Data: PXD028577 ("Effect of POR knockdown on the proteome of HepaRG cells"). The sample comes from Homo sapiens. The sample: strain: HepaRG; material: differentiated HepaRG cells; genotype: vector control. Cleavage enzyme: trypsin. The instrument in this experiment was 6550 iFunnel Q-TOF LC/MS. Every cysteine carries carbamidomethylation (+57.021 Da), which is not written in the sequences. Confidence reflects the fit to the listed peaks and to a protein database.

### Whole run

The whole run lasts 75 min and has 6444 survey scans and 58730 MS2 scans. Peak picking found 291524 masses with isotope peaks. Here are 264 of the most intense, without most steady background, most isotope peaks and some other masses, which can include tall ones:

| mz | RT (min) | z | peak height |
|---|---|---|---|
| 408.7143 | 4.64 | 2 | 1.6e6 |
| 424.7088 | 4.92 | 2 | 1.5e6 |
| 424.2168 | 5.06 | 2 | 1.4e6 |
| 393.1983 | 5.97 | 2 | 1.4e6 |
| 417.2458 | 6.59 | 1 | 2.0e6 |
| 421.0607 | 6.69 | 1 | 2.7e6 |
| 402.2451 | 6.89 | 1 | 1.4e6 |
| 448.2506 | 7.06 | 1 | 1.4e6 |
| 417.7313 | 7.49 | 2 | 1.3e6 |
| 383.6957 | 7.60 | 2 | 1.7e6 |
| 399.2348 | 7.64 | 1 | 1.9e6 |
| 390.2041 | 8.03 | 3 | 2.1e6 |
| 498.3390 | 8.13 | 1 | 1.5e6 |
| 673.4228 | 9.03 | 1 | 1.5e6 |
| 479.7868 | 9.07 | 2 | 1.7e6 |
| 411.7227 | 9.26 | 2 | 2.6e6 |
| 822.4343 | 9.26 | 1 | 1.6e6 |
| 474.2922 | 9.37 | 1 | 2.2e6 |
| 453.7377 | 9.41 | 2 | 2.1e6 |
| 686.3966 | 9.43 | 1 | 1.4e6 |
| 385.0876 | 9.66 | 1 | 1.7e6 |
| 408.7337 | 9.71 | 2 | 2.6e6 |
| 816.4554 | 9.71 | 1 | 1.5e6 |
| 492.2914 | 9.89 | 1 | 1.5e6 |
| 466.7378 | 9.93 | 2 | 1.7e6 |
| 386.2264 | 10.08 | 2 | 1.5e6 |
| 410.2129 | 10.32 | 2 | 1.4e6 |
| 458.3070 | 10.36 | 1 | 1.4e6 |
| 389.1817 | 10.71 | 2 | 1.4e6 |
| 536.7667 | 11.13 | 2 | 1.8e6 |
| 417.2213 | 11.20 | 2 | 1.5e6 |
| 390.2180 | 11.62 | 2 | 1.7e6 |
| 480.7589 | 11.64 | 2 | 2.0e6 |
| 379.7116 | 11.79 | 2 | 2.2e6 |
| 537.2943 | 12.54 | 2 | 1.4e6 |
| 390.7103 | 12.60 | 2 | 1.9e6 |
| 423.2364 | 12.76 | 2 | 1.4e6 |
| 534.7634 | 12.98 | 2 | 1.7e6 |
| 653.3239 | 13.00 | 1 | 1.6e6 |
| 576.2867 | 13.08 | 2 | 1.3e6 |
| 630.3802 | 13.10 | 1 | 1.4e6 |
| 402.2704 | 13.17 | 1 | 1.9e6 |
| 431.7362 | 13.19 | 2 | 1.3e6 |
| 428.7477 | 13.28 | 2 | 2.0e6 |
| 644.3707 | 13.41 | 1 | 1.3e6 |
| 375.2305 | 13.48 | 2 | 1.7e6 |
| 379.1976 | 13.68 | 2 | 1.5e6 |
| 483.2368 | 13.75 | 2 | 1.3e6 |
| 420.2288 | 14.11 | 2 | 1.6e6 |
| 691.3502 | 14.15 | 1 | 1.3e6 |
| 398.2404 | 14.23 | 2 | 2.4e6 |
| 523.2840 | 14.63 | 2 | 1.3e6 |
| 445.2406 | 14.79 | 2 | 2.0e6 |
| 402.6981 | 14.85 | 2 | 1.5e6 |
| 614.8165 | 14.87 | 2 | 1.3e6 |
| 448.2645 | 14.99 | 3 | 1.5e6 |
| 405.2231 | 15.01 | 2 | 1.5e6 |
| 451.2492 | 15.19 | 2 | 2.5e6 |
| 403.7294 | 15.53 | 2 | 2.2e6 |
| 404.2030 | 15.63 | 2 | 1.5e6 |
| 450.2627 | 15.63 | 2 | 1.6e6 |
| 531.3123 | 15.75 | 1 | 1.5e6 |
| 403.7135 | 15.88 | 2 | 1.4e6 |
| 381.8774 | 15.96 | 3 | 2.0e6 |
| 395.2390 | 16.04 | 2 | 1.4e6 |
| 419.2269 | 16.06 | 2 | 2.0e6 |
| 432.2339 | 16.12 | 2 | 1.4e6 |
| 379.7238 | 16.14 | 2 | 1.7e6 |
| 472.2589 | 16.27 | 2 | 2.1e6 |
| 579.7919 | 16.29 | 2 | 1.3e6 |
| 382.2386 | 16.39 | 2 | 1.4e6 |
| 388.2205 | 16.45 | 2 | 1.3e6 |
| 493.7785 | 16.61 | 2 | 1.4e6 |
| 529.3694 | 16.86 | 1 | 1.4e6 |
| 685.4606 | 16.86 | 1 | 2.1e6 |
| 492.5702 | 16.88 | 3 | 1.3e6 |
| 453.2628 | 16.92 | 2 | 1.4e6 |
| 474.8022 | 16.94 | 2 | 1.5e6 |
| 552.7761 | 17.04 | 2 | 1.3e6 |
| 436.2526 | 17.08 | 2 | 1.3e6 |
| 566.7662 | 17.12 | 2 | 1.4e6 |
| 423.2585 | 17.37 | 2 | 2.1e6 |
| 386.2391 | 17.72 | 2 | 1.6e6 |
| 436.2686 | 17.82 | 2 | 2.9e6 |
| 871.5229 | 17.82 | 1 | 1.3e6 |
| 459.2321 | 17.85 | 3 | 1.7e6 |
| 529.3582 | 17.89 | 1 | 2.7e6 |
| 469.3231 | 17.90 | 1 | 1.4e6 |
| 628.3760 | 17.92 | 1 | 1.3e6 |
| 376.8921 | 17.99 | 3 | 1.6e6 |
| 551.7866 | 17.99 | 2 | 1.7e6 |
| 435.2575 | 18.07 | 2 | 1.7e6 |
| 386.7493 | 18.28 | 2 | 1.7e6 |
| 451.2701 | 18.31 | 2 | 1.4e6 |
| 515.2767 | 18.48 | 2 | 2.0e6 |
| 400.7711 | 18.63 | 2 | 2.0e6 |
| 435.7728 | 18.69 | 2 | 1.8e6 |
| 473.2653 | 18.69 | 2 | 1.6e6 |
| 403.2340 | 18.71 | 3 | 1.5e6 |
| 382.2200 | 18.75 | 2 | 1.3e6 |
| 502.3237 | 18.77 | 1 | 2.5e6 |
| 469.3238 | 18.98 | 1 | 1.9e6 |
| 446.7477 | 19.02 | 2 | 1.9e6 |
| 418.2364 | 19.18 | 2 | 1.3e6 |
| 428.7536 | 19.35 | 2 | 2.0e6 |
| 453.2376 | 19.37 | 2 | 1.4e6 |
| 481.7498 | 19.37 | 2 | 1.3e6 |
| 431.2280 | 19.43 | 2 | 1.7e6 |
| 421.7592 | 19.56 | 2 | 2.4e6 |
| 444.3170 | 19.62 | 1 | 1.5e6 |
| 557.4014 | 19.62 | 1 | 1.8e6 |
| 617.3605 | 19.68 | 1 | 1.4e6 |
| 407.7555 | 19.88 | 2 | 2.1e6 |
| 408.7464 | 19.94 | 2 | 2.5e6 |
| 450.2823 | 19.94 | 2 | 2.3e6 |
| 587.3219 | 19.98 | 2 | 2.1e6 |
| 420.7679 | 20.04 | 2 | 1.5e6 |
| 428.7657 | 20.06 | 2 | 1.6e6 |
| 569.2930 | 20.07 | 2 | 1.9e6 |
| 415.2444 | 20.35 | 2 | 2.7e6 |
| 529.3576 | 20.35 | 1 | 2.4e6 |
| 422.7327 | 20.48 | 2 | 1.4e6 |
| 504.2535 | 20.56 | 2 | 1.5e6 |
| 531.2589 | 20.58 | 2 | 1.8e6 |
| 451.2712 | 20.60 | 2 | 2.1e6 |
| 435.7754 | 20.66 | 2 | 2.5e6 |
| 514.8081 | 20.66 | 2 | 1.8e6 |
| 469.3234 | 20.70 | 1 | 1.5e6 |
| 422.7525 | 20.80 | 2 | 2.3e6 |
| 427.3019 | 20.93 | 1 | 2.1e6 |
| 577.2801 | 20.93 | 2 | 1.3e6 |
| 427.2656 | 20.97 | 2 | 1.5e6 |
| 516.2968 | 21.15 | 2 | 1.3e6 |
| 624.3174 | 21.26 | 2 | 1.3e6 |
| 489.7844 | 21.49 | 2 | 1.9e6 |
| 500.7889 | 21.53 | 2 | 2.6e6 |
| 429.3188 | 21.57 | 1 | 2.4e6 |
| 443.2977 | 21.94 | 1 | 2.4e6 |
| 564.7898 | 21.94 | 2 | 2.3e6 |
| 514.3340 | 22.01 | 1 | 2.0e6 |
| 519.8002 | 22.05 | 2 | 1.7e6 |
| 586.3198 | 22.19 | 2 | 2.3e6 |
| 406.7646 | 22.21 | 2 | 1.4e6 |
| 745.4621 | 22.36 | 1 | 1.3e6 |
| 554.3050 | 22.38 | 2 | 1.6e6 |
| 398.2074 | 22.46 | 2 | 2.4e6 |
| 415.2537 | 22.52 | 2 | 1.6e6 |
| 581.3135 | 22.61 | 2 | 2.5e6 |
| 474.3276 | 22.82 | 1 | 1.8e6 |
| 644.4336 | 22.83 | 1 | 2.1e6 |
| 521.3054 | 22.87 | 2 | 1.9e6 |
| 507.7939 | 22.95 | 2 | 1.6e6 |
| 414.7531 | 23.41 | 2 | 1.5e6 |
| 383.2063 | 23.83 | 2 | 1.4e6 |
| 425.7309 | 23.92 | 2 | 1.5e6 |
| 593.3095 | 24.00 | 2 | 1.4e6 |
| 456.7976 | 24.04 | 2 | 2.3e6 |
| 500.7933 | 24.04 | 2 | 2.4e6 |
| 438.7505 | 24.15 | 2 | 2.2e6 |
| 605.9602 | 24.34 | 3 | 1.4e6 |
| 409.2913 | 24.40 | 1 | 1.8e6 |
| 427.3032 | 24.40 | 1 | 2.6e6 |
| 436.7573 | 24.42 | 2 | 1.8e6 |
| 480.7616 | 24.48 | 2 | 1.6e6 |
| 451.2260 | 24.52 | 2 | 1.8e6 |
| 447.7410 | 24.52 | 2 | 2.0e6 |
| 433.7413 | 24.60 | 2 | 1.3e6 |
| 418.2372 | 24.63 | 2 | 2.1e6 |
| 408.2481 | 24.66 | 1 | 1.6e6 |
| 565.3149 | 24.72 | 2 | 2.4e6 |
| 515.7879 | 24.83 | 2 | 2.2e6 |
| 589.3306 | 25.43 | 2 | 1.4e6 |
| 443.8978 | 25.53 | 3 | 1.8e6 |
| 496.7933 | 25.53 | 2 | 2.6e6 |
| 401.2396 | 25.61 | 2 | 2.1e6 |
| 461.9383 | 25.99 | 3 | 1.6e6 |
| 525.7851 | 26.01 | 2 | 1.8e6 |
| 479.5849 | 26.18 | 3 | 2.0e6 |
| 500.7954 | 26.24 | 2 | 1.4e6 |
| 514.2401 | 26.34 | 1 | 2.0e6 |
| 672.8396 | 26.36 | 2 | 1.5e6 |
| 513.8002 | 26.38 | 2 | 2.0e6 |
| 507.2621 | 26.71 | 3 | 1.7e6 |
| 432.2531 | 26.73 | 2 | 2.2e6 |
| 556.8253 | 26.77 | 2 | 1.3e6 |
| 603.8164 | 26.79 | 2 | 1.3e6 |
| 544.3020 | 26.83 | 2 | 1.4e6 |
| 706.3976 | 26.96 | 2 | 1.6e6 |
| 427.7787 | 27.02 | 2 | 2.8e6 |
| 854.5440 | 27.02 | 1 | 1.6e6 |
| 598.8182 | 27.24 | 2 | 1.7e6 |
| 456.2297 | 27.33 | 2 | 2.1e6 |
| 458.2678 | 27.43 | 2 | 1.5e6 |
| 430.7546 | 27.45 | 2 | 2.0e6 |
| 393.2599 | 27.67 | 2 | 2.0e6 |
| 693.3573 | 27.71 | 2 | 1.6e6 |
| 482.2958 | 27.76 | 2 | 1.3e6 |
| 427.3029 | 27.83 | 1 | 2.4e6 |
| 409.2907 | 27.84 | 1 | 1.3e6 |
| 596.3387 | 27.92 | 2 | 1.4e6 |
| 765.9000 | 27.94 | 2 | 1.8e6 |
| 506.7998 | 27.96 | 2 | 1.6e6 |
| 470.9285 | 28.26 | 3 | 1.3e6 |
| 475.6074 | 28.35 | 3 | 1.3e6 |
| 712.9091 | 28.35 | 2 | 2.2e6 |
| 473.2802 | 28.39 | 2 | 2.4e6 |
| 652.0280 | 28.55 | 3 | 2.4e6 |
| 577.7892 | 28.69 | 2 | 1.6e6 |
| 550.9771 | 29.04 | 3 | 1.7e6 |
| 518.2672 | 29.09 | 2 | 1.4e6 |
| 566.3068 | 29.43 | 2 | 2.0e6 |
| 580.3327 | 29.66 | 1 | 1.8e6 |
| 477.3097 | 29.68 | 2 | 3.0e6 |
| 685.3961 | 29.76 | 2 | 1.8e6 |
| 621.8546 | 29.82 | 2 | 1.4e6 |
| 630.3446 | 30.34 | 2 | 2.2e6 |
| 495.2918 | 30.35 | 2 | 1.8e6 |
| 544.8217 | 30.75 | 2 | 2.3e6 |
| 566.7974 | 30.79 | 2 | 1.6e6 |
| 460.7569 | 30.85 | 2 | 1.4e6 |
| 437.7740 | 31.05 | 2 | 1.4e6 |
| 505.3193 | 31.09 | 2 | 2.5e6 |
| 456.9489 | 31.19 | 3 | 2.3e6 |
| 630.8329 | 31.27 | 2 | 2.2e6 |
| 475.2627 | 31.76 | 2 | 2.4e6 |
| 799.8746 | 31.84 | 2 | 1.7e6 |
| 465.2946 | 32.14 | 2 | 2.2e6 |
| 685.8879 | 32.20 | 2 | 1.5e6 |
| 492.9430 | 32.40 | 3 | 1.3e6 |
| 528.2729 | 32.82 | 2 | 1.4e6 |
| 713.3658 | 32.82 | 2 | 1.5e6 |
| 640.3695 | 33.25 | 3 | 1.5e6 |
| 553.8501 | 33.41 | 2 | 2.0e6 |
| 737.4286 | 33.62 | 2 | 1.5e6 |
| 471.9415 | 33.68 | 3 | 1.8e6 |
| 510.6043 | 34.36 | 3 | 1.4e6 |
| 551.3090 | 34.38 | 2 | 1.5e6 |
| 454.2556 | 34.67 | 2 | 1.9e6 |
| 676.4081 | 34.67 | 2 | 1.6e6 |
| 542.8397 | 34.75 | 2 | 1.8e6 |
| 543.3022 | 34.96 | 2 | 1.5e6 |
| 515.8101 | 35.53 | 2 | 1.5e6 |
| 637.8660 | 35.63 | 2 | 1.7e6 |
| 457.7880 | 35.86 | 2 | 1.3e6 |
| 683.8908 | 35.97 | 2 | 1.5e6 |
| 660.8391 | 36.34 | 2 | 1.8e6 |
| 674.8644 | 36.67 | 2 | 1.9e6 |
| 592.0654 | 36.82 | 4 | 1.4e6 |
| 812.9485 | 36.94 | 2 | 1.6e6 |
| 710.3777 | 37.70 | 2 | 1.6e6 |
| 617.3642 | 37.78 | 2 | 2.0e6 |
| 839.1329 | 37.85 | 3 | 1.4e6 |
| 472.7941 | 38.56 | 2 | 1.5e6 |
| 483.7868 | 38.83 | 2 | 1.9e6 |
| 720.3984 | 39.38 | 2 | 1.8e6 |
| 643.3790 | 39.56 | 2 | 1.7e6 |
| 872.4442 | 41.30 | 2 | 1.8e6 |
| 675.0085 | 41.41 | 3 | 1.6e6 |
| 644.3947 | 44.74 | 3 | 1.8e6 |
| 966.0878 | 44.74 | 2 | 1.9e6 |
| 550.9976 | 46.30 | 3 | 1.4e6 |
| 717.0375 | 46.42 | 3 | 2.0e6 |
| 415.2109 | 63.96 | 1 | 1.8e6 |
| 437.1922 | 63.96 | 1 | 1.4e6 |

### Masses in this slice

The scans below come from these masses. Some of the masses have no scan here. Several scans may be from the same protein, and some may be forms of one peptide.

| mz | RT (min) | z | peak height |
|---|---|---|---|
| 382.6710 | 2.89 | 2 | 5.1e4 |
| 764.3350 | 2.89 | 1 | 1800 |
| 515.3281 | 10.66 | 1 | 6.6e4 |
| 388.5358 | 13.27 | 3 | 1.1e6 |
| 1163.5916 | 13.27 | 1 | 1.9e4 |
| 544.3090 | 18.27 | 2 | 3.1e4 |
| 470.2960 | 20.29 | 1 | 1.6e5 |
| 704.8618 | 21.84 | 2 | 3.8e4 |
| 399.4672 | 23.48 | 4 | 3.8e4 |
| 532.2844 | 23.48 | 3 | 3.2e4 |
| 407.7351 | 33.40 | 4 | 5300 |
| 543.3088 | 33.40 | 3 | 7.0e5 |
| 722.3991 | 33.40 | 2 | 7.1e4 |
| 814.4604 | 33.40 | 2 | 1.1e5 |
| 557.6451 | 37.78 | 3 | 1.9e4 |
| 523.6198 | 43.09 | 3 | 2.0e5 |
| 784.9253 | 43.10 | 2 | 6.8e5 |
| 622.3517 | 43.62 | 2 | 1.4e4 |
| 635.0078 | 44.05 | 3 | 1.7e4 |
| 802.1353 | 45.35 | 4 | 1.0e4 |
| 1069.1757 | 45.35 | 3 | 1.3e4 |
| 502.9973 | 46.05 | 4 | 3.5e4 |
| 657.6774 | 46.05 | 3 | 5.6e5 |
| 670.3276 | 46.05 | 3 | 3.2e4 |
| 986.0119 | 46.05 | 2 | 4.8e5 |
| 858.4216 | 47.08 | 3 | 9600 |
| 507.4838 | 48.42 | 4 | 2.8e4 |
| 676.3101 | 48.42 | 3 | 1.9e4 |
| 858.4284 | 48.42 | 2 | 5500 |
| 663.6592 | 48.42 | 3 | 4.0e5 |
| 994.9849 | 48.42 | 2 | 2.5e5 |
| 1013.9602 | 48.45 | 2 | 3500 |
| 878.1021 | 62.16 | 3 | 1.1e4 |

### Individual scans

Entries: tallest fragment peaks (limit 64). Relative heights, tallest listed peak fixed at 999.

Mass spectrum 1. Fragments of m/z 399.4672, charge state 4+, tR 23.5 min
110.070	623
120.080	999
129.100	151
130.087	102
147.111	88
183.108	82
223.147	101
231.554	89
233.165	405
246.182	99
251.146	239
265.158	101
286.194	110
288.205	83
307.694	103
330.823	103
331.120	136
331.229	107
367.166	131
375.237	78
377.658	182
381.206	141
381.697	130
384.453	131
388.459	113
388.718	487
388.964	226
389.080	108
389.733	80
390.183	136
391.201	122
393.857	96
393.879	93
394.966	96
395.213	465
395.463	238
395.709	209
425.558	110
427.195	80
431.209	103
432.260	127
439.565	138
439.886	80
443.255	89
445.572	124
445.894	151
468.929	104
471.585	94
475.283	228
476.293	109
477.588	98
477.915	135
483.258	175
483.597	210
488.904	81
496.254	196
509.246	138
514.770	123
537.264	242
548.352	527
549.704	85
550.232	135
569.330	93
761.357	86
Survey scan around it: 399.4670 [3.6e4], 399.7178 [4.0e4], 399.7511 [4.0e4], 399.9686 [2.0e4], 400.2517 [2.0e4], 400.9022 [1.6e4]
Peptide: [Carbamyl]-FLKHWDHLTQVK
Confidence: 20%
Lower-ranked matches: FLK[Carbamyl]HWDHLTQVK (prob. 15%); something else (prob. 65%)
Fragment ions, taking the likeliest candidate:
120.080,F immonium
110.070,H immonium
395.213,precursor-17(4+)
395.463,precursor-17(4+) iso1
475.283,y4
432.260,b3
468.929,y11(3+)
130.087,y1-17
246.182,y2
394.966,precursor-18(4+)
569.330,b4
147.111,y1

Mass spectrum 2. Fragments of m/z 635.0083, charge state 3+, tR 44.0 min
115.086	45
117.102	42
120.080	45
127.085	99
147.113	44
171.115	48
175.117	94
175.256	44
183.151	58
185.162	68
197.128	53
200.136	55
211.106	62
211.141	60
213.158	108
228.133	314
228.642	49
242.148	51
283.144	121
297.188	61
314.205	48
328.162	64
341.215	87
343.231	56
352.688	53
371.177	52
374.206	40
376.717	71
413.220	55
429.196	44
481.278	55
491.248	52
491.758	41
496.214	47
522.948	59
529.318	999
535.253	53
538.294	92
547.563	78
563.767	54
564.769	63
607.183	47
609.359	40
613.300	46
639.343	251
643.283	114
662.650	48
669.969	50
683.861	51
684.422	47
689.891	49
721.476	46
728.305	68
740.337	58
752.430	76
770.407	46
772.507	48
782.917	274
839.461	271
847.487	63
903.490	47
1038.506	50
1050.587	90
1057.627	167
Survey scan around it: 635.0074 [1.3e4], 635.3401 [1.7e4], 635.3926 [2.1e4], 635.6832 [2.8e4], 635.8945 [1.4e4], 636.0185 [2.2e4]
Peptide: FYAFNPLAGGLLTGK[Carbamyl]YK
Confidence: 70%
Lower-ranked matches: FYAFNPLAGGLLTGKYK[Carbamyl] (prob. 20%)
Fragment ions, taking the likeliest candidate:
639.343,y5
283.144,a2
643.283,b5
538.294,y4
1050.587,y10
752.430,y6
376.717,y6(2+)
740.337,b6
481.278,y3
1038.506,b10
120.080,F immonium
147.113,y1

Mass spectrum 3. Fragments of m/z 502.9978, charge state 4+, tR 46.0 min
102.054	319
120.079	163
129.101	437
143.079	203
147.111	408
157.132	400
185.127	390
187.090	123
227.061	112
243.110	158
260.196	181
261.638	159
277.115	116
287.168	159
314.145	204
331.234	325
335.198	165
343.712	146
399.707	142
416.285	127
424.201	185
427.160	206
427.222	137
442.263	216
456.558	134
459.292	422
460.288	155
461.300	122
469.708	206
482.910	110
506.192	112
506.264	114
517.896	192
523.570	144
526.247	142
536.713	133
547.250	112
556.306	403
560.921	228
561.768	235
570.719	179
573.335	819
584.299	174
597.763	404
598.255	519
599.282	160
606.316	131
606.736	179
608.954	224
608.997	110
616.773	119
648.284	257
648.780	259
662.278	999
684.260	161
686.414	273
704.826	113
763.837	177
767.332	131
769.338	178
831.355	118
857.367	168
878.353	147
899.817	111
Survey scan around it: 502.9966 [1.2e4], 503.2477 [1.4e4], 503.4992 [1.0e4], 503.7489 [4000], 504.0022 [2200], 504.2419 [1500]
Peptide: ALNALCDGLIDELNQALK with a calcium ion in place of two protons (+37.947 Da); the site is not settled
Confidence: 40%
Lower-ranked matches: something else (prob. 60%)
Fragment ions:
573.335,y5
129.101,y1-18
459.292,y4
147.111,y1
556.306,y5-17
157.132,a2
185.127,b2
331.234,y3
102.054,E immonium
686.414,y6
442.263,y4-17
314.145,int. NQA
260.196,y2
763.837,y13(2+)
335.198,y6-17(2+)
287.168,y5(2+)
343.712,y6(2+)

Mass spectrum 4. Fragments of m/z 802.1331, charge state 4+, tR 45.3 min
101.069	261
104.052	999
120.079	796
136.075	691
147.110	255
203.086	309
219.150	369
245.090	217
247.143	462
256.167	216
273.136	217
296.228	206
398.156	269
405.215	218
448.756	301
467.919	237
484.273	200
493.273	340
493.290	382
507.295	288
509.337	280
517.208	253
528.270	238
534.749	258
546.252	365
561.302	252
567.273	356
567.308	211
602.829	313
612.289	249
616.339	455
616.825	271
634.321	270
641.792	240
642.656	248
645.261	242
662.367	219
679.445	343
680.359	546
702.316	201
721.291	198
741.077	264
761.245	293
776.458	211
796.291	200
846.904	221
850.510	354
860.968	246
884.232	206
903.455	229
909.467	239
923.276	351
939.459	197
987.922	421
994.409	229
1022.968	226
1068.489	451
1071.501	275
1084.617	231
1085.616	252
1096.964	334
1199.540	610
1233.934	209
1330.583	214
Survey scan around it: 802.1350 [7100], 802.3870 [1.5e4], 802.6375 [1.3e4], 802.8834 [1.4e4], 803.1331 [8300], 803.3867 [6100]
Peptide: KPVIAAVNGYAFGGGCELAMMCDIIYAGEK
Confidence: 90%
Fragment ions:
104.052,M immonium
120.079,F immonium
136.075,Y immonium
1199.540,y10
680.359,y6
616.339,b12(2+)
1068.489,y9
987.922,y18(2+)
567.273,y5
850.510,b9
679.445,b7
1096.964,y20(2+)
507.295,b10(2+)
509.337,b5
534.749,y9(2+)
147.110,y1
1085.616,b11 iso1
1084.617,b11
1330.583,y11
776.458,b8-17

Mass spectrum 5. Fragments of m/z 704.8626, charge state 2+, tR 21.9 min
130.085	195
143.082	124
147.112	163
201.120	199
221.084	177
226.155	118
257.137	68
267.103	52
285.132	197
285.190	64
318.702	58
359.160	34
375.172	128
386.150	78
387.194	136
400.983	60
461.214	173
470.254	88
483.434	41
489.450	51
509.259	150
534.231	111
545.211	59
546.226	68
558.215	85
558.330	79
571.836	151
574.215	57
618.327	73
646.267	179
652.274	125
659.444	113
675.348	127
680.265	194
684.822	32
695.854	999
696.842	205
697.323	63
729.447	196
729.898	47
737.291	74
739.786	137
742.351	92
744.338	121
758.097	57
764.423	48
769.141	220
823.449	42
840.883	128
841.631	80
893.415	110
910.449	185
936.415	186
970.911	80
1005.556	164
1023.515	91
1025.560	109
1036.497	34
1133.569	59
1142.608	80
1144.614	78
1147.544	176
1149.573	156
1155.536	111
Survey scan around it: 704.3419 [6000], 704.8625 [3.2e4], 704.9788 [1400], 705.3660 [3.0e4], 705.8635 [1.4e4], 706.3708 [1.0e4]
Peptide: EHHFEGIALVEK
Confidence: 99%
Fragment ions:
695.854,precursor-18(2+)
729.447,y7
130.085,y1-17
680.265,b5
461.214,b8(2+)
1005.556,y9
147.112,y1
1142.608,y10
386.150,b3-18
737.291,b6
1133.569,b10
267.103,b2

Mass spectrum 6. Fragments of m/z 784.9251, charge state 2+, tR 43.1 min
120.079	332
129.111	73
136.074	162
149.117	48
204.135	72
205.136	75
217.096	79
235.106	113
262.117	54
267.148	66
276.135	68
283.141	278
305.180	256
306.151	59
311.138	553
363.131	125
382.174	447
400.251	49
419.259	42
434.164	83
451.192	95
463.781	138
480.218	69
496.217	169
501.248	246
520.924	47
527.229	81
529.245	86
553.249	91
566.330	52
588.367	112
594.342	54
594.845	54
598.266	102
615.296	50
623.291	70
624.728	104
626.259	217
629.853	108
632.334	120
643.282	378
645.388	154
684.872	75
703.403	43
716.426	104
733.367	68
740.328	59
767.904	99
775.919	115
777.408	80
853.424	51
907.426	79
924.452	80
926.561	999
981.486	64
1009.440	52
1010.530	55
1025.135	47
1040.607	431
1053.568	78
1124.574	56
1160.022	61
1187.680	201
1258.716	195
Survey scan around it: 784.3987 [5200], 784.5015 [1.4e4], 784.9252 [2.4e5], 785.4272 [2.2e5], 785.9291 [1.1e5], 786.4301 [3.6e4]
Peptide: FYAFNPLAGGLLTGK
Confidence: 99%
Fragment ions:
926.561,y10
311.138,b2
382.174,b3
1040.607,y11
643.282,b5
120.079,F immonium
283.141,a2
305.180,y3
501.248,a4
626.259,b5-17
1187.680,y12
1258.716,y13
496.217,int. YAFN
136.074,Y immonium
645.388,y7
463.781,y10(2+)
775.919,precursor-18(2+)
235.106,int. YA
588.367,y6
629.853,y13(2+)
716.426,y8
529.245,b4
924.452,b8
907.426,b8-17
204.135,y2
981.486,b9
740.328,b6
594.845,y12(2+) iso1
262.117,int. FN
594.342,y12(2+)
853.424,b7
400.251,y4-18

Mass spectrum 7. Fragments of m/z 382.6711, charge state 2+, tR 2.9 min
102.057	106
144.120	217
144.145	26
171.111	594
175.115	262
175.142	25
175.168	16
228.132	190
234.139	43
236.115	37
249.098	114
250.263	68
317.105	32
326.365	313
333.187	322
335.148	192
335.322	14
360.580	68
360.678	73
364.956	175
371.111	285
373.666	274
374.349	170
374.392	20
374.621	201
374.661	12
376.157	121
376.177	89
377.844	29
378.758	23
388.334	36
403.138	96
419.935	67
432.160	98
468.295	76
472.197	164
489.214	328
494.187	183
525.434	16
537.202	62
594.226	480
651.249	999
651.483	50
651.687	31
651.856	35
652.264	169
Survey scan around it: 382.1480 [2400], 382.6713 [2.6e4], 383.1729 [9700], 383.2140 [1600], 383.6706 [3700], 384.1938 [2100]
Peptide: LGGSDCR
Confidence: 98%
Fragment ions:
651.249,y6
171.111,b2
594.226,y5
373.666,precursor-18(2+)
175.115,y1
335.148,y2
228.132,b3
432.160,y3-18
537.202,y4
317.105,int. GGSD

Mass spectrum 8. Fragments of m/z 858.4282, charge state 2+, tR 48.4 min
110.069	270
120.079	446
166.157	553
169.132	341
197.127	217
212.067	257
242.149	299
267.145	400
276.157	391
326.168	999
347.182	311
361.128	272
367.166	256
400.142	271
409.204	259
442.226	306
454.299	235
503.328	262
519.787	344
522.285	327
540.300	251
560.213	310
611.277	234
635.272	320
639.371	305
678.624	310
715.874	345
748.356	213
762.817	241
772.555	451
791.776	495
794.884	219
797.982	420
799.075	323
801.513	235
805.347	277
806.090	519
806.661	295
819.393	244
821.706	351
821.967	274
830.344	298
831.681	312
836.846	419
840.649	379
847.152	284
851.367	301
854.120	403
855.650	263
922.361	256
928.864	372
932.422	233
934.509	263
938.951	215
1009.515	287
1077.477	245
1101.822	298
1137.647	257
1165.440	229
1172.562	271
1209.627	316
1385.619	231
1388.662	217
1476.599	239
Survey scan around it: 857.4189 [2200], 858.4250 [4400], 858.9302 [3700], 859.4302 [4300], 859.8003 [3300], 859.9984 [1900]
Peptide: PVETLVEEAIQCAEK
Confidence: 99%
Fragment ions:
326.168,b3
276.157,y2
169.132,a2
522.285,b5-18
635.272,y5
1209.627,b11
442.226,int. EAIQ
639.371,b6
409.204,b4-18
540.300,b5
1077.477,y9
819.393,y7
197.127,b2
748.356,y6

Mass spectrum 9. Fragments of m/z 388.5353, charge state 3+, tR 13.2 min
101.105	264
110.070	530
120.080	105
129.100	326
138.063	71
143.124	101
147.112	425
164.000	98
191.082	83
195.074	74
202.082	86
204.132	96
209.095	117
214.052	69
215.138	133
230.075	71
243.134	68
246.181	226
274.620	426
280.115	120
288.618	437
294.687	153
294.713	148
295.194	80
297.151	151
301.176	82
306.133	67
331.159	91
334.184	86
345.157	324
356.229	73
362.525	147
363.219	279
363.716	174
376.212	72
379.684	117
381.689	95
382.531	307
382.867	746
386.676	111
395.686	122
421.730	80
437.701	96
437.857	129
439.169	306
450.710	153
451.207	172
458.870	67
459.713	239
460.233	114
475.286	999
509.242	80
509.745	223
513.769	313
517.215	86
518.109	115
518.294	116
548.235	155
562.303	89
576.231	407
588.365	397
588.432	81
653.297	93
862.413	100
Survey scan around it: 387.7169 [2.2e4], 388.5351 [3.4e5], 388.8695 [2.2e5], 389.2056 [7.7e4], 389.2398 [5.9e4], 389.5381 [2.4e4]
Peptide: HWDHLTQVK
Confidence: 99%
Fragment ions:
475.286,y4
382.867,precursor-17(3+)
110.070,H immonium
288.618,b4(2+)
147.112,y1
576.231,b4
588.365,y5
345.157,b5(2+)
513.769,y8(2+)
382.531,precursor-18(3+)
439.169,b3
363.219,y6(2+)
101.105,K immonium
459.713,b7(2+)
246.181,y2
451.207,b7-17(2+)
548.235,a4
450.710,b7-18(2+)
294.687,y5(2+)
215.138,int. LT
395.686,b6(2+)
386.676,b6-18(2+)
509.242,b8(2+)
356.229,y3-18
306.133,b2-18

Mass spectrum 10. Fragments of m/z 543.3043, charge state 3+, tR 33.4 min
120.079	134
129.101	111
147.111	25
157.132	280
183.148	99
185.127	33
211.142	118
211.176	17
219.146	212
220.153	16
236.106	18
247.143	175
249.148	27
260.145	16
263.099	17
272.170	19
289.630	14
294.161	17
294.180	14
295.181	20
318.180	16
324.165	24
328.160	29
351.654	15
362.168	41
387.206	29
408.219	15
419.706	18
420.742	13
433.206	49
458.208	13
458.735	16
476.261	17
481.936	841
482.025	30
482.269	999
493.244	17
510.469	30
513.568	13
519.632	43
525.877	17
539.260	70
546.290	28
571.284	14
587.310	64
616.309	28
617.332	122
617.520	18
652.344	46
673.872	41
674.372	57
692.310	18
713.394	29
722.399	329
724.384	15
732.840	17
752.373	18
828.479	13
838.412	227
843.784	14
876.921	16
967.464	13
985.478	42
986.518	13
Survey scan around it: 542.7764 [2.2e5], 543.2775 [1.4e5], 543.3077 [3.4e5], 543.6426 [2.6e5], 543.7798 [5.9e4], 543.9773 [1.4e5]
Peptide: AIPLFGNSLKPDSLR
Confidence: 90%
Fragment ions:
482.269,y13(3+) iso1
481.936,y13(3+)
722.399,y13(2+)
157.132,a2
120.079,F immonium
617.332,y11(2+)
587.310,y5
674.372,y12(2+) iso1
519.632,y14(3+)
673.872,y12(2+)
185.127,b2
713.394,b7
616.309,int. PLFGNS
294.161,y5(2+)
318.180,int. LFG
828.479,y7
Further peaks fit a co-eluting peptide: VFDAIMNFK/2 at m/z 542.78, with y1 147.111, b2 247.143, y2 294.180, b3 362.168, y3 408.219, b4 433.206, y4 539.260, b5 546.290, y5 652.344, y7 838.412, y8 985.478

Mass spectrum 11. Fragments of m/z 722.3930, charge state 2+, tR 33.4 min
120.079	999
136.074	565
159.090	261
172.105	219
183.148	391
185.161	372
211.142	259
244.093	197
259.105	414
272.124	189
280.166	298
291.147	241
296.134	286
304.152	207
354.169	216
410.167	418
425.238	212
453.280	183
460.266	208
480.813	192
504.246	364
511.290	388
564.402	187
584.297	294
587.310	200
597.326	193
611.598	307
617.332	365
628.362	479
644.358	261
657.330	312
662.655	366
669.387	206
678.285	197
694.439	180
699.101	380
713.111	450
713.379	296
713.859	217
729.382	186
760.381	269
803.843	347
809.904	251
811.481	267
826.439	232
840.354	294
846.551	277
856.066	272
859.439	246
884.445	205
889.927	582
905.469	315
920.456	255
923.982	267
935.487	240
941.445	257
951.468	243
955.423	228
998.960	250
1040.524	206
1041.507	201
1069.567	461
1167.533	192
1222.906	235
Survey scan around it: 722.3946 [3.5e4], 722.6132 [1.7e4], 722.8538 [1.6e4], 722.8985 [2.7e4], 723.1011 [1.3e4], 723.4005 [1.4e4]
Peptide: unidentified

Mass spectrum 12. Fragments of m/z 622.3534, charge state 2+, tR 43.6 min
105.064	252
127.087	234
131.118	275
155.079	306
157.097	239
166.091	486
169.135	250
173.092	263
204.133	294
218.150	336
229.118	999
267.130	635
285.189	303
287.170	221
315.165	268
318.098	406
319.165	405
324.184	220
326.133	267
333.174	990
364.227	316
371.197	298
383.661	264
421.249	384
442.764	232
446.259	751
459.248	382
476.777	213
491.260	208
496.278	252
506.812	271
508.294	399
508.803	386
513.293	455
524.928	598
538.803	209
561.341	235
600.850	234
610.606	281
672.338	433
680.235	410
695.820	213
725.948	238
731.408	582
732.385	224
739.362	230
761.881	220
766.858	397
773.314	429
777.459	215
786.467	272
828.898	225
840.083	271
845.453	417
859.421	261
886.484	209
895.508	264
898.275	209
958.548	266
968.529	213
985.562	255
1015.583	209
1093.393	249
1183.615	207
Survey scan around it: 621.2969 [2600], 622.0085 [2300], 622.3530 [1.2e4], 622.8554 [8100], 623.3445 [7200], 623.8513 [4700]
Peptide: DLLK[Carbamyl]WVLEGK
Confidence: 90%
Fragment ions:
229.118,b2
333.174,y3
446.259,y4
731.408,y6
513.293,b4
508.294,y8(2+)
204.133,y2
315.165,y3-18
496.278,b4-17
324.184,b3-18
1015.583,y8

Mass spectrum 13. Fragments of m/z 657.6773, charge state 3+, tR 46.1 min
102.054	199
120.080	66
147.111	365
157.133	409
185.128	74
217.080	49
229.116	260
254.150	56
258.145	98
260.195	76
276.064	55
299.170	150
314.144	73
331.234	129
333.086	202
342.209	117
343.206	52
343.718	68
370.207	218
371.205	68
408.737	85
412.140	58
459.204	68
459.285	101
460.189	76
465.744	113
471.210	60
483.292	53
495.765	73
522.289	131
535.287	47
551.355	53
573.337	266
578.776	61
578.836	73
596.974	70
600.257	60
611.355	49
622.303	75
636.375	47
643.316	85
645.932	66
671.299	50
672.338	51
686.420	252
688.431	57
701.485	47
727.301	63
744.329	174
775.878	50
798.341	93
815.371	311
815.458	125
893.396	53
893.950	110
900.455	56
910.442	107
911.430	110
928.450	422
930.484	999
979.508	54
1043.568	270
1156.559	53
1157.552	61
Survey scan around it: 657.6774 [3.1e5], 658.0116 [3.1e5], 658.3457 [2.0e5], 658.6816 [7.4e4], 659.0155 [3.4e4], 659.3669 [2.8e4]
Peptide: ALNALCDGLIDELNQALK
Confidence: 99%
Fragment ions:
930.484,y8
928.450,b9
157.133,a2
147.111,y1
815.371,b8
1043.568,y9
573.337,y5
229.116,int. ID
686.420,y6
370.207,b4
333.086,int. CDG
102.054,E immonium
299.170,b3
522.289,y9(2+)
331.234,y3
815.458,y7
465.744,y8(2+)
911.430,b9-17
893.950,y16(2+)
910.442,b9-18
459.285,y4
798.341,b8-17
643.316,b6
260.195,y2
185.128,b2
314.144,int. NQA
578.836,y10(2+)
459.204,int. NALC
343.718,y6(2+)
900.455,a9
276.064,int. CD
483.292,b5
1156.559,b11

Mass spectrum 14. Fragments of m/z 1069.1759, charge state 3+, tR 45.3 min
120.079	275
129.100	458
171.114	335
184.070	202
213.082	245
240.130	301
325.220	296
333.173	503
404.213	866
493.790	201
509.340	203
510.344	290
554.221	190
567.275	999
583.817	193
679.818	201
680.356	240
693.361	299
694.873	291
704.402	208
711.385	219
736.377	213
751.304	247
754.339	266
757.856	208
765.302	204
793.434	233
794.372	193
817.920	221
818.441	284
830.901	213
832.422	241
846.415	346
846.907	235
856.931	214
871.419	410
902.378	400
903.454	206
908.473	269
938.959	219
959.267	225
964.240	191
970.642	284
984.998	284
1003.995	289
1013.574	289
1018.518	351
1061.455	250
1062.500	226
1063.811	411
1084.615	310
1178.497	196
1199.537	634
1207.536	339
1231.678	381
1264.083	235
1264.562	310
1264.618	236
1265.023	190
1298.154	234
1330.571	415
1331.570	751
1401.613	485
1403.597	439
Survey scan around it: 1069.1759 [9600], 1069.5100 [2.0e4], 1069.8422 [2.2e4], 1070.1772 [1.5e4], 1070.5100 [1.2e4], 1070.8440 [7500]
The same neutral mass as scan 4, at another charge and at about the same time. Recurring here: that scan's b5, b11, y5, y6, y10 and y11.
Peptide: KPVIAAVNGYAFGGGCELAMMCDIIYAGEK
Confidence: 99%
Fragment ions:
567.275,y5
404.213,y4
1199.537,y10
333.173,y3
1401.613,y12
129.100,y1-18
1330.571,y11
902.378,y15(2+)
1231.678,b12
846.415,b17(2+)
171.114,int. AV
1084.615,b11
693.361,b15-17(2+)
325.220,b3
1003.995,b20(2+)
1013.574,b10
120.079,F immonium
908.473,y8
1061.455,y19(2+)
680.356,y6
793.434,y7
757.856,y13(2+)
509.340,b5
1178.497,y21(2+)

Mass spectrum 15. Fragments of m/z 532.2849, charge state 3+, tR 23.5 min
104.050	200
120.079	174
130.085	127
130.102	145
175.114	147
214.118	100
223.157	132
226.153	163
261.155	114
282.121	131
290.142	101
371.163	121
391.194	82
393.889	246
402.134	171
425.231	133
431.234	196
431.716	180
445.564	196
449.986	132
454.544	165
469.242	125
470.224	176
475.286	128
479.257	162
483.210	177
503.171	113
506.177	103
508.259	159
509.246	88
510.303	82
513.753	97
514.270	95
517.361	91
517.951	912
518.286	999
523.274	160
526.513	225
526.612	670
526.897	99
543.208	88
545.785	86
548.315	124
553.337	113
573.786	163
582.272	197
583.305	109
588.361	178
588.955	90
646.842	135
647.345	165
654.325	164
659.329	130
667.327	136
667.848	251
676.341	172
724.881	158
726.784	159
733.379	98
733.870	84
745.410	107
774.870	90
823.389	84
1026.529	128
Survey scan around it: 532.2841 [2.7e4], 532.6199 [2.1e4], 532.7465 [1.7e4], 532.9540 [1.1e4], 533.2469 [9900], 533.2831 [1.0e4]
Peptide: FLK[Carbamyl]HWDHLTQVK
Confidence: 40%
Lower-ranked matches: something else (prob. 60%)
Fragment ions:
526.612,precursor-17(3+)
667.848,y10(2+)
445.564,y10(3+)
588.361,y5
120.079,F immonium
573.786,y9-17(2+)
724.881,b11(2+)
659.329,y10-17(2+)
475.286,y4
1026.529,y8
130.085,y1-17
261.155,b2

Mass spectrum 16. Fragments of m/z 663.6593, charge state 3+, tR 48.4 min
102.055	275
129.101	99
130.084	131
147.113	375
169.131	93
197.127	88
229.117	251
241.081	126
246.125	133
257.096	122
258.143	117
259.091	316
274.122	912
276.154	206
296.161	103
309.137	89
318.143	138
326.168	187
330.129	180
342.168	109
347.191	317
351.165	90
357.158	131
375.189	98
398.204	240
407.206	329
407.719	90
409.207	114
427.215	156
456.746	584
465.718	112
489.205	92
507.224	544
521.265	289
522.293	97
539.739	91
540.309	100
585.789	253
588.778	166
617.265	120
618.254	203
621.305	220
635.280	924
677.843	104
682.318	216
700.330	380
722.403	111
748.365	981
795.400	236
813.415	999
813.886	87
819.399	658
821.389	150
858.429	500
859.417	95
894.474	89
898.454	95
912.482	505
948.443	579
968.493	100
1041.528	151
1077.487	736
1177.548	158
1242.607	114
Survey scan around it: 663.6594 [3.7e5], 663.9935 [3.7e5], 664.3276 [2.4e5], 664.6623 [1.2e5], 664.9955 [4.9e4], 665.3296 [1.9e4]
Compared with scan 8, this peptide measures about 273.11 Da heavier. The two peak together, so the shorter may have broken off the longer in the ion source. Recurring here: scan 8's y2, y5, y6, y7 and y9. Shifted by that mass: that scan's b5 to 813.415 (b7 here), b6 to 912.482 (b8 here).
Peptide: ICPVETLVEEAIQCAEK
Confidence: 99%
Fragment ions:
813.415,b7
748.365,y6
635.280,y5
274.122,b2
1077.487,y9
819.399,y7
948.443,y8
507.224,y4
912.482,b8
858.429,y15(2+)
700.330,b6
147.113,y1
347.191,y3
259.091,int. EE
102.055,E immonium
229.117,int. VE
795.400,b7-18
682.318,b6-18
276.154,y2
618.254,y5-17
326.168,int. PVE
330.129,int. EEA
588.778,y10(2+)
427.215,int. PVET
1041.528,b9
318.143,y5(2+)
246.125,a2
357.158,int. CPV
130.084,y1-17
241.081,int. EE-18
617.265,y5-18
258.143,y2-18
465.718,y8-18(2+)
129.101,y1-18
489.205,y4-18
894.474,b8-18
309.137,y5-18(2+)
197.127,int. PV

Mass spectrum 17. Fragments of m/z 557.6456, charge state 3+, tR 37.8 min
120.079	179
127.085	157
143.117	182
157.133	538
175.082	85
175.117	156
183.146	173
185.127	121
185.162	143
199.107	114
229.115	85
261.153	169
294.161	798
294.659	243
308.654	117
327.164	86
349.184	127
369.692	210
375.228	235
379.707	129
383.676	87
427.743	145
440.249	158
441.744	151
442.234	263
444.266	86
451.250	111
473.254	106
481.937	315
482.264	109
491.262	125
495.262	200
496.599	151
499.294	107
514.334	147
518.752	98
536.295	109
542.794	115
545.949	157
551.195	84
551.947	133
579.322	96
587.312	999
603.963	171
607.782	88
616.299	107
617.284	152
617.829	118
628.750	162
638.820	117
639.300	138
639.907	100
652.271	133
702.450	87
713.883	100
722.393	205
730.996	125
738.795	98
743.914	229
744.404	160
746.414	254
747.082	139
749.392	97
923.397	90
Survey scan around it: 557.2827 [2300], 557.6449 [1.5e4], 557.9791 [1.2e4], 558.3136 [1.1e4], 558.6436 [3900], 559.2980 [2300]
Peptide: AIPLFGNSLK[Carbamyl]PDSLR
Confidence: 40%
Lower-ranked matches: something else (prob. 60%)
Fragment ions:
587.312,y5
294.161,y5(2+)
157.133,a2
375.228,y3
743.914,y13(2+)
120.079,F immonium
175.117,y1
427.743,y7-17(2+)
379.707,y6(2+)
185.127,b2
638.820,y11(2+)

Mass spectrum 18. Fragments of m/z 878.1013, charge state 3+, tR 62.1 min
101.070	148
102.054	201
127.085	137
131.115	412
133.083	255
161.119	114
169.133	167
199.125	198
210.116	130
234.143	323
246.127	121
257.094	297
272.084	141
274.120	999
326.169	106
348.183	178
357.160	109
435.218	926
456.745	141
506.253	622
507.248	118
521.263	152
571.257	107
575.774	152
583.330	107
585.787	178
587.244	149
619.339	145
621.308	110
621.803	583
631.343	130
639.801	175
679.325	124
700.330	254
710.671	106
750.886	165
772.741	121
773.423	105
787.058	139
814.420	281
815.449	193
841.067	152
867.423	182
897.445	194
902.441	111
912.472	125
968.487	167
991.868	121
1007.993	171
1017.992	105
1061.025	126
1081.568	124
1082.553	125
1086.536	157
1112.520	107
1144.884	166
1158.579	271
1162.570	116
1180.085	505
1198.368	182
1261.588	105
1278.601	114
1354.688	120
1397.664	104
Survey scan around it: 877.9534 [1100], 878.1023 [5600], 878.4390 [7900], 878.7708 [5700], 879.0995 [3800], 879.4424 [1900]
Peptide: ICPVETLVEEAIQCAEK[Carbamyl]IASNSK
Confidence: 40%
Lower-ranked matches: something else (prob. 60%)
Fragment ions:
274.120,b2
435.218,y4
506.253,y5
1180.085,y21(2+)
234.143,y2
700.330,b6
102.054,E immonium
348.183,y3
639.801,y11(2+)
575.774,y10(2+)
101.070,Q immonium
619.339,y6
787.058,y21(3+)
912.472,b8
246.127,a2
1354.688,b12
1278.601,y11
902.441,y8-17
326.169,int. PVE
773.423,y7-17
1261.588,y11-17

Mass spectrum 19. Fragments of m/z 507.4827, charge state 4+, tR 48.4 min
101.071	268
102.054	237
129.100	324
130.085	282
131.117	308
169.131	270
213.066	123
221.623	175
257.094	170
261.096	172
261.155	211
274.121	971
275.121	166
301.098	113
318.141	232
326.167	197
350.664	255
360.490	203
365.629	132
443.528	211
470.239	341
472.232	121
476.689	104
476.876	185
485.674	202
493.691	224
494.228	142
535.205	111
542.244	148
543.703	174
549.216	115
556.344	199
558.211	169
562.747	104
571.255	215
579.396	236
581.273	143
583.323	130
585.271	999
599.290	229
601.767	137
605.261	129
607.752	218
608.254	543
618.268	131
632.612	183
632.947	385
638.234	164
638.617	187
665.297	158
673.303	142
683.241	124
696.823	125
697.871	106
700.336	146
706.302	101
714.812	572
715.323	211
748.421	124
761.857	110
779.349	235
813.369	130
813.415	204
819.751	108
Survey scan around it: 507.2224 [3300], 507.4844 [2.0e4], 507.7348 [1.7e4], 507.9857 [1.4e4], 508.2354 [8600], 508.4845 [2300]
Against scan 16, this peptide measures about 37.95 Da heavier. The peaks in common include scan 16's b2, b6, b7 and y5(2+). Moved by the same mass, divided by the ion's charge: that scan's y10(2+) to 607.752.
Peptide: ICPVETLVEEAIQCAEK + a calcium ion in place of two protons (+37.947 Da) (site open)
Confidence: 90%
Fragment ions:
274.121,b2
714.812,y12(2+)
470.239,b4
129.100,y1-18
130.085,y1-17
101.071,Q immonium
102.054,E immonium
779.349,y13(2+)
318.141,y5(2+)
599.290,b5
493.691,y8(2+)
607.752,y10(2+)
813.415,b7
326.167,int. PVE
558.211,y9(2+)
700.336,b6
581.273,b5-18
549.216,y9-18(2+)
706.302,y12-17(2+)

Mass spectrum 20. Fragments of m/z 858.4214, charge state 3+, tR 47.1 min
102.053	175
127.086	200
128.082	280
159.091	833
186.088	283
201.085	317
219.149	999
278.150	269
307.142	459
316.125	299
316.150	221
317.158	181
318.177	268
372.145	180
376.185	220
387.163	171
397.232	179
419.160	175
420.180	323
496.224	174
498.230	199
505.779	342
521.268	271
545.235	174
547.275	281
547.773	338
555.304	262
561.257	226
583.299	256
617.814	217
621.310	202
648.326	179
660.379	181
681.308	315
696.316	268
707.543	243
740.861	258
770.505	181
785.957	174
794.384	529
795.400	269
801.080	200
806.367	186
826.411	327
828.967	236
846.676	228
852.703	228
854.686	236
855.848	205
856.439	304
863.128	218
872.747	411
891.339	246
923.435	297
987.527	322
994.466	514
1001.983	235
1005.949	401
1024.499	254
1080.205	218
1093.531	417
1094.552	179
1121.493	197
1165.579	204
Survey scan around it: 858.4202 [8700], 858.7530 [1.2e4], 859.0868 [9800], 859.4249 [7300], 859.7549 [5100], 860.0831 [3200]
Peptide: FVELGLSNYAAWEVAEICTLCK
Confidence: 90%
Fragment ions:
219.149,a2
159.091,W immonium
794.384,y6
994.466,y8
307.142,y2
1093.531,y9
1005.949,y17-17(2+)
547.773,y9(2+) iso1
681.308,y5
923.435,y7
547.275,y9(2+)
521.268,y4
696.316,y11-17(2+)
376.185,b3
1165.579,b11
1094.552,b10
102.053,E immonium
387.163,int. AWE

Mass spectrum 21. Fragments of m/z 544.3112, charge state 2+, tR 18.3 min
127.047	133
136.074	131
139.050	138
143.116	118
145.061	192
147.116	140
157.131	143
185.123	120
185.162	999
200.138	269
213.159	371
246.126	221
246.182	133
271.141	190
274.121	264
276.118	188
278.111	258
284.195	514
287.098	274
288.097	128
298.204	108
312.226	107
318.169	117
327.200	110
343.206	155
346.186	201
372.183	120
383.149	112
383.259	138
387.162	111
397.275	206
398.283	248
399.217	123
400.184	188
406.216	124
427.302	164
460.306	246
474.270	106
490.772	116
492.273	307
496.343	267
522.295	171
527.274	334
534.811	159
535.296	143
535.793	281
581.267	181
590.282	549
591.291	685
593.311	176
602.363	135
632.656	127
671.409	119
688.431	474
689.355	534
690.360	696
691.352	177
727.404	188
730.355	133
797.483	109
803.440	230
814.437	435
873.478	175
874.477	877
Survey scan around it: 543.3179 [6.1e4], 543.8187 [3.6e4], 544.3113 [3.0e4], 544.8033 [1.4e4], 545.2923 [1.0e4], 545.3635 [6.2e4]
Peptide: GDNLGK[Carbamyl]TIVK
Confidence: 30%
Lower-ranked matches: something else (prob. 70%)
Fragment ions:
688.431,y6
535.793,precursor-17(2+)
287.098,b3
460.306,y4
145.061,a2
400.184,b4
535.296,precursor-18(2+)
246.182,y2
671.409,y6-17
383.149,b4-17

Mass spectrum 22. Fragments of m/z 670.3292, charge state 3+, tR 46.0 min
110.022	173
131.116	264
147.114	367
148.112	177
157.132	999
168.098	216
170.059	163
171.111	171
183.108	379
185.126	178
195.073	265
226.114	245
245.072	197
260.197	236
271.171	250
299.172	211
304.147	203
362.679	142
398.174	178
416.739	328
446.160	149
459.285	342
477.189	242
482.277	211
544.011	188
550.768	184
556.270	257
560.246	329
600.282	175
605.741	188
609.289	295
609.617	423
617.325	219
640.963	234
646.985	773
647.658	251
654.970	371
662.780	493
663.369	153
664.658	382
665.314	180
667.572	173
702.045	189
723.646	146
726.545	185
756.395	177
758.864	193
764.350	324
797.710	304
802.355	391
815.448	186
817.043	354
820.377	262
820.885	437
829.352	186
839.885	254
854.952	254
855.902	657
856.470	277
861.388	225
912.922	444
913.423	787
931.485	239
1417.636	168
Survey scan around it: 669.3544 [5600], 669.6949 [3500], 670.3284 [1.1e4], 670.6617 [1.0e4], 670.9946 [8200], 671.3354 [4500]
Peptide: ALNALCDGLIDELNQALK, carrying a potassium ion in place of a proton (+37.956 Da) at an undetermined site
Confidence: 25%
Lower-ranked matches: something else (prob. 75%)
Fragment ions:
157.132,a2
913.423,y16(2+) iso1
855.902,y15(2+)
912.922,y16(2+)
820.885,y14(2+) iso1
664.658,precursor-17(3+)
147.114,y1
459.285,y4
820.377,y14(2+)
271.171,a3
260.197,y2
299.172,b3
815.448,y7
185.126,b2

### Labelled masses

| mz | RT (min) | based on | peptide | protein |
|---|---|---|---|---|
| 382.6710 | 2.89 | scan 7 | LGGSDCR | AKR7A3 |
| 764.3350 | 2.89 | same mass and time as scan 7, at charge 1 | LGGSDCR | AKR7A3 |
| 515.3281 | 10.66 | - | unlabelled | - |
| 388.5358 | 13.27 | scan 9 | HWDHLTQVK | ECHS1 |
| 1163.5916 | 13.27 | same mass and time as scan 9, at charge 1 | HWDHLTQVK | ECHS1 |
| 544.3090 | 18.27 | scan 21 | GDNLGK[Carbamyl]TIVK (only a guess) | PTGR1, if the peptide is right |
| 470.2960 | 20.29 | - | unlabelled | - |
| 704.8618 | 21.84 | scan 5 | EHHFEGIALVEK | AKR7A3 (or a close relative) |
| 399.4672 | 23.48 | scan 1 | [Carbamyl]-FLKHWDHLTQVK (only a guess) | ECHS1, if the peptide is right |
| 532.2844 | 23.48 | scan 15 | FLK[Carbamyl]HWDHLTQVK (only a guess) | ECHS1, if the peptide is right |
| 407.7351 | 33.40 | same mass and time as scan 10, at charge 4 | AIPLFGNSLKPDSLR | AKR7A3 |
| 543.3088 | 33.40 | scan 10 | AIPLFGNSLKPDSLR | AKR7A3 |
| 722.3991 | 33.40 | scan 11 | unlabelled | - |
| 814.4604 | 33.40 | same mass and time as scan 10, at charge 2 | AIPLFGNSLKPDSLR | AKR7A3 |
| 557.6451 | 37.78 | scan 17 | AIPLFGNSLK[Carbamyl]PDSLR (only a guess) | AKR7A3, if the peptide is right |
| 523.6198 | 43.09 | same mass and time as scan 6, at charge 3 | FYAFNPLAGGLLTGK | AKR7A3 |
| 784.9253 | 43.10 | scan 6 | FYAFNPLAGGLLTGK | AKR7A3 |
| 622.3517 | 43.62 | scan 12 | DLLK[Carbamyl]WVLEGK | PTGR1 |
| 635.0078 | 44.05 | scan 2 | FYAFNPLAGGLLTGK[Carbamyl]YK (site uncertain) | AKR7A3 |
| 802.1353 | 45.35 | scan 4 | KPVIAAVNGYAFGGGCELAMMCDIIYAGEK | ECHS1 |
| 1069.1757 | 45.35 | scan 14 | KPVIAAVNGYAFGGGCELAMMCDIIYAGEK | ECHS1 |
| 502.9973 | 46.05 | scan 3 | ALNALCDGLIDELNQALK plus a calcium ion in place of two protons (+37.947 Da), site not determined (only a guess) | ECHS1, if the peptide is right |
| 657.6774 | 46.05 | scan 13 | ALNALCDGLIDELNQALK | ECHS1 |
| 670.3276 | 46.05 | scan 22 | ALNALCDGLIDELNQALK with a potassium ion in place of a proton (+37.956 Da) (unlocalised) (only a guess) | ECHS1, if the peptide is right |
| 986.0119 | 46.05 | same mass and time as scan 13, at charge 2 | ALNALCDGLIDELNQALK | ECHS1 |
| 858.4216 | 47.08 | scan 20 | FVELGLSNYAAWEVAEICTLCK | AKR7A3 (or a close relative) |
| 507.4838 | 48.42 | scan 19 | ICPVETLVEEAIQCAEK plus a calcium ion in place of two protons (+37.947 Da), site not determined | ECHS1 |
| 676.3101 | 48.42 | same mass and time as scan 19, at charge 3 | ICPVETLVEEAIQCAEK, carrying a calcium ion in place of two protons (+37.947 Da) at an undetermined site | ECHS1 |
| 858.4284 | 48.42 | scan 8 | PVETLVEEAIQCAEK | ECHS1 |
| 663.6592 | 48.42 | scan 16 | ICPVETLVEEAIQCAEK | ECHS1 |
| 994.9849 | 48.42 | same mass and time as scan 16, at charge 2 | ICPVETLVEEAIQCAEK | ECHS1 |
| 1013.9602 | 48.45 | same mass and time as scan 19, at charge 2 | ICPVETLVEEAIQCAEK + a calcium ion in place of two protons (+37.947 Da) (site open) | ECHS1 |
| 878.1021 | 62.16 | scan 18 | ICPVETLVEEAIQCAEK[Carbamyl]IASNSK (only a guess) | ECHS1, if the peptide is right |

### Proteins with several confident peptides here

- Scans 2, 5, 6, 7, 10 and 20: 6 peptides of Aldo-keto reductase family 7 member A3 (AKR7A3, O95154). These scans cover residues 65-71, 78-92, 137-158, 194-210 and 239-250 of its 331 residues. 2 of the peptides could also come from a close relative. Scan 17 may belong here too.
- Scans 4, 8, 9, 13, 14, 16 and 19: 5 peptides of Enoyl-CoA hydratase, mitochondrial (ECHS1, P30084). These scans cover residues 57-74, 119-157 and 212-228 of its 290 residues. Scans 1, 3, 15, 18 and 22 may belong here too.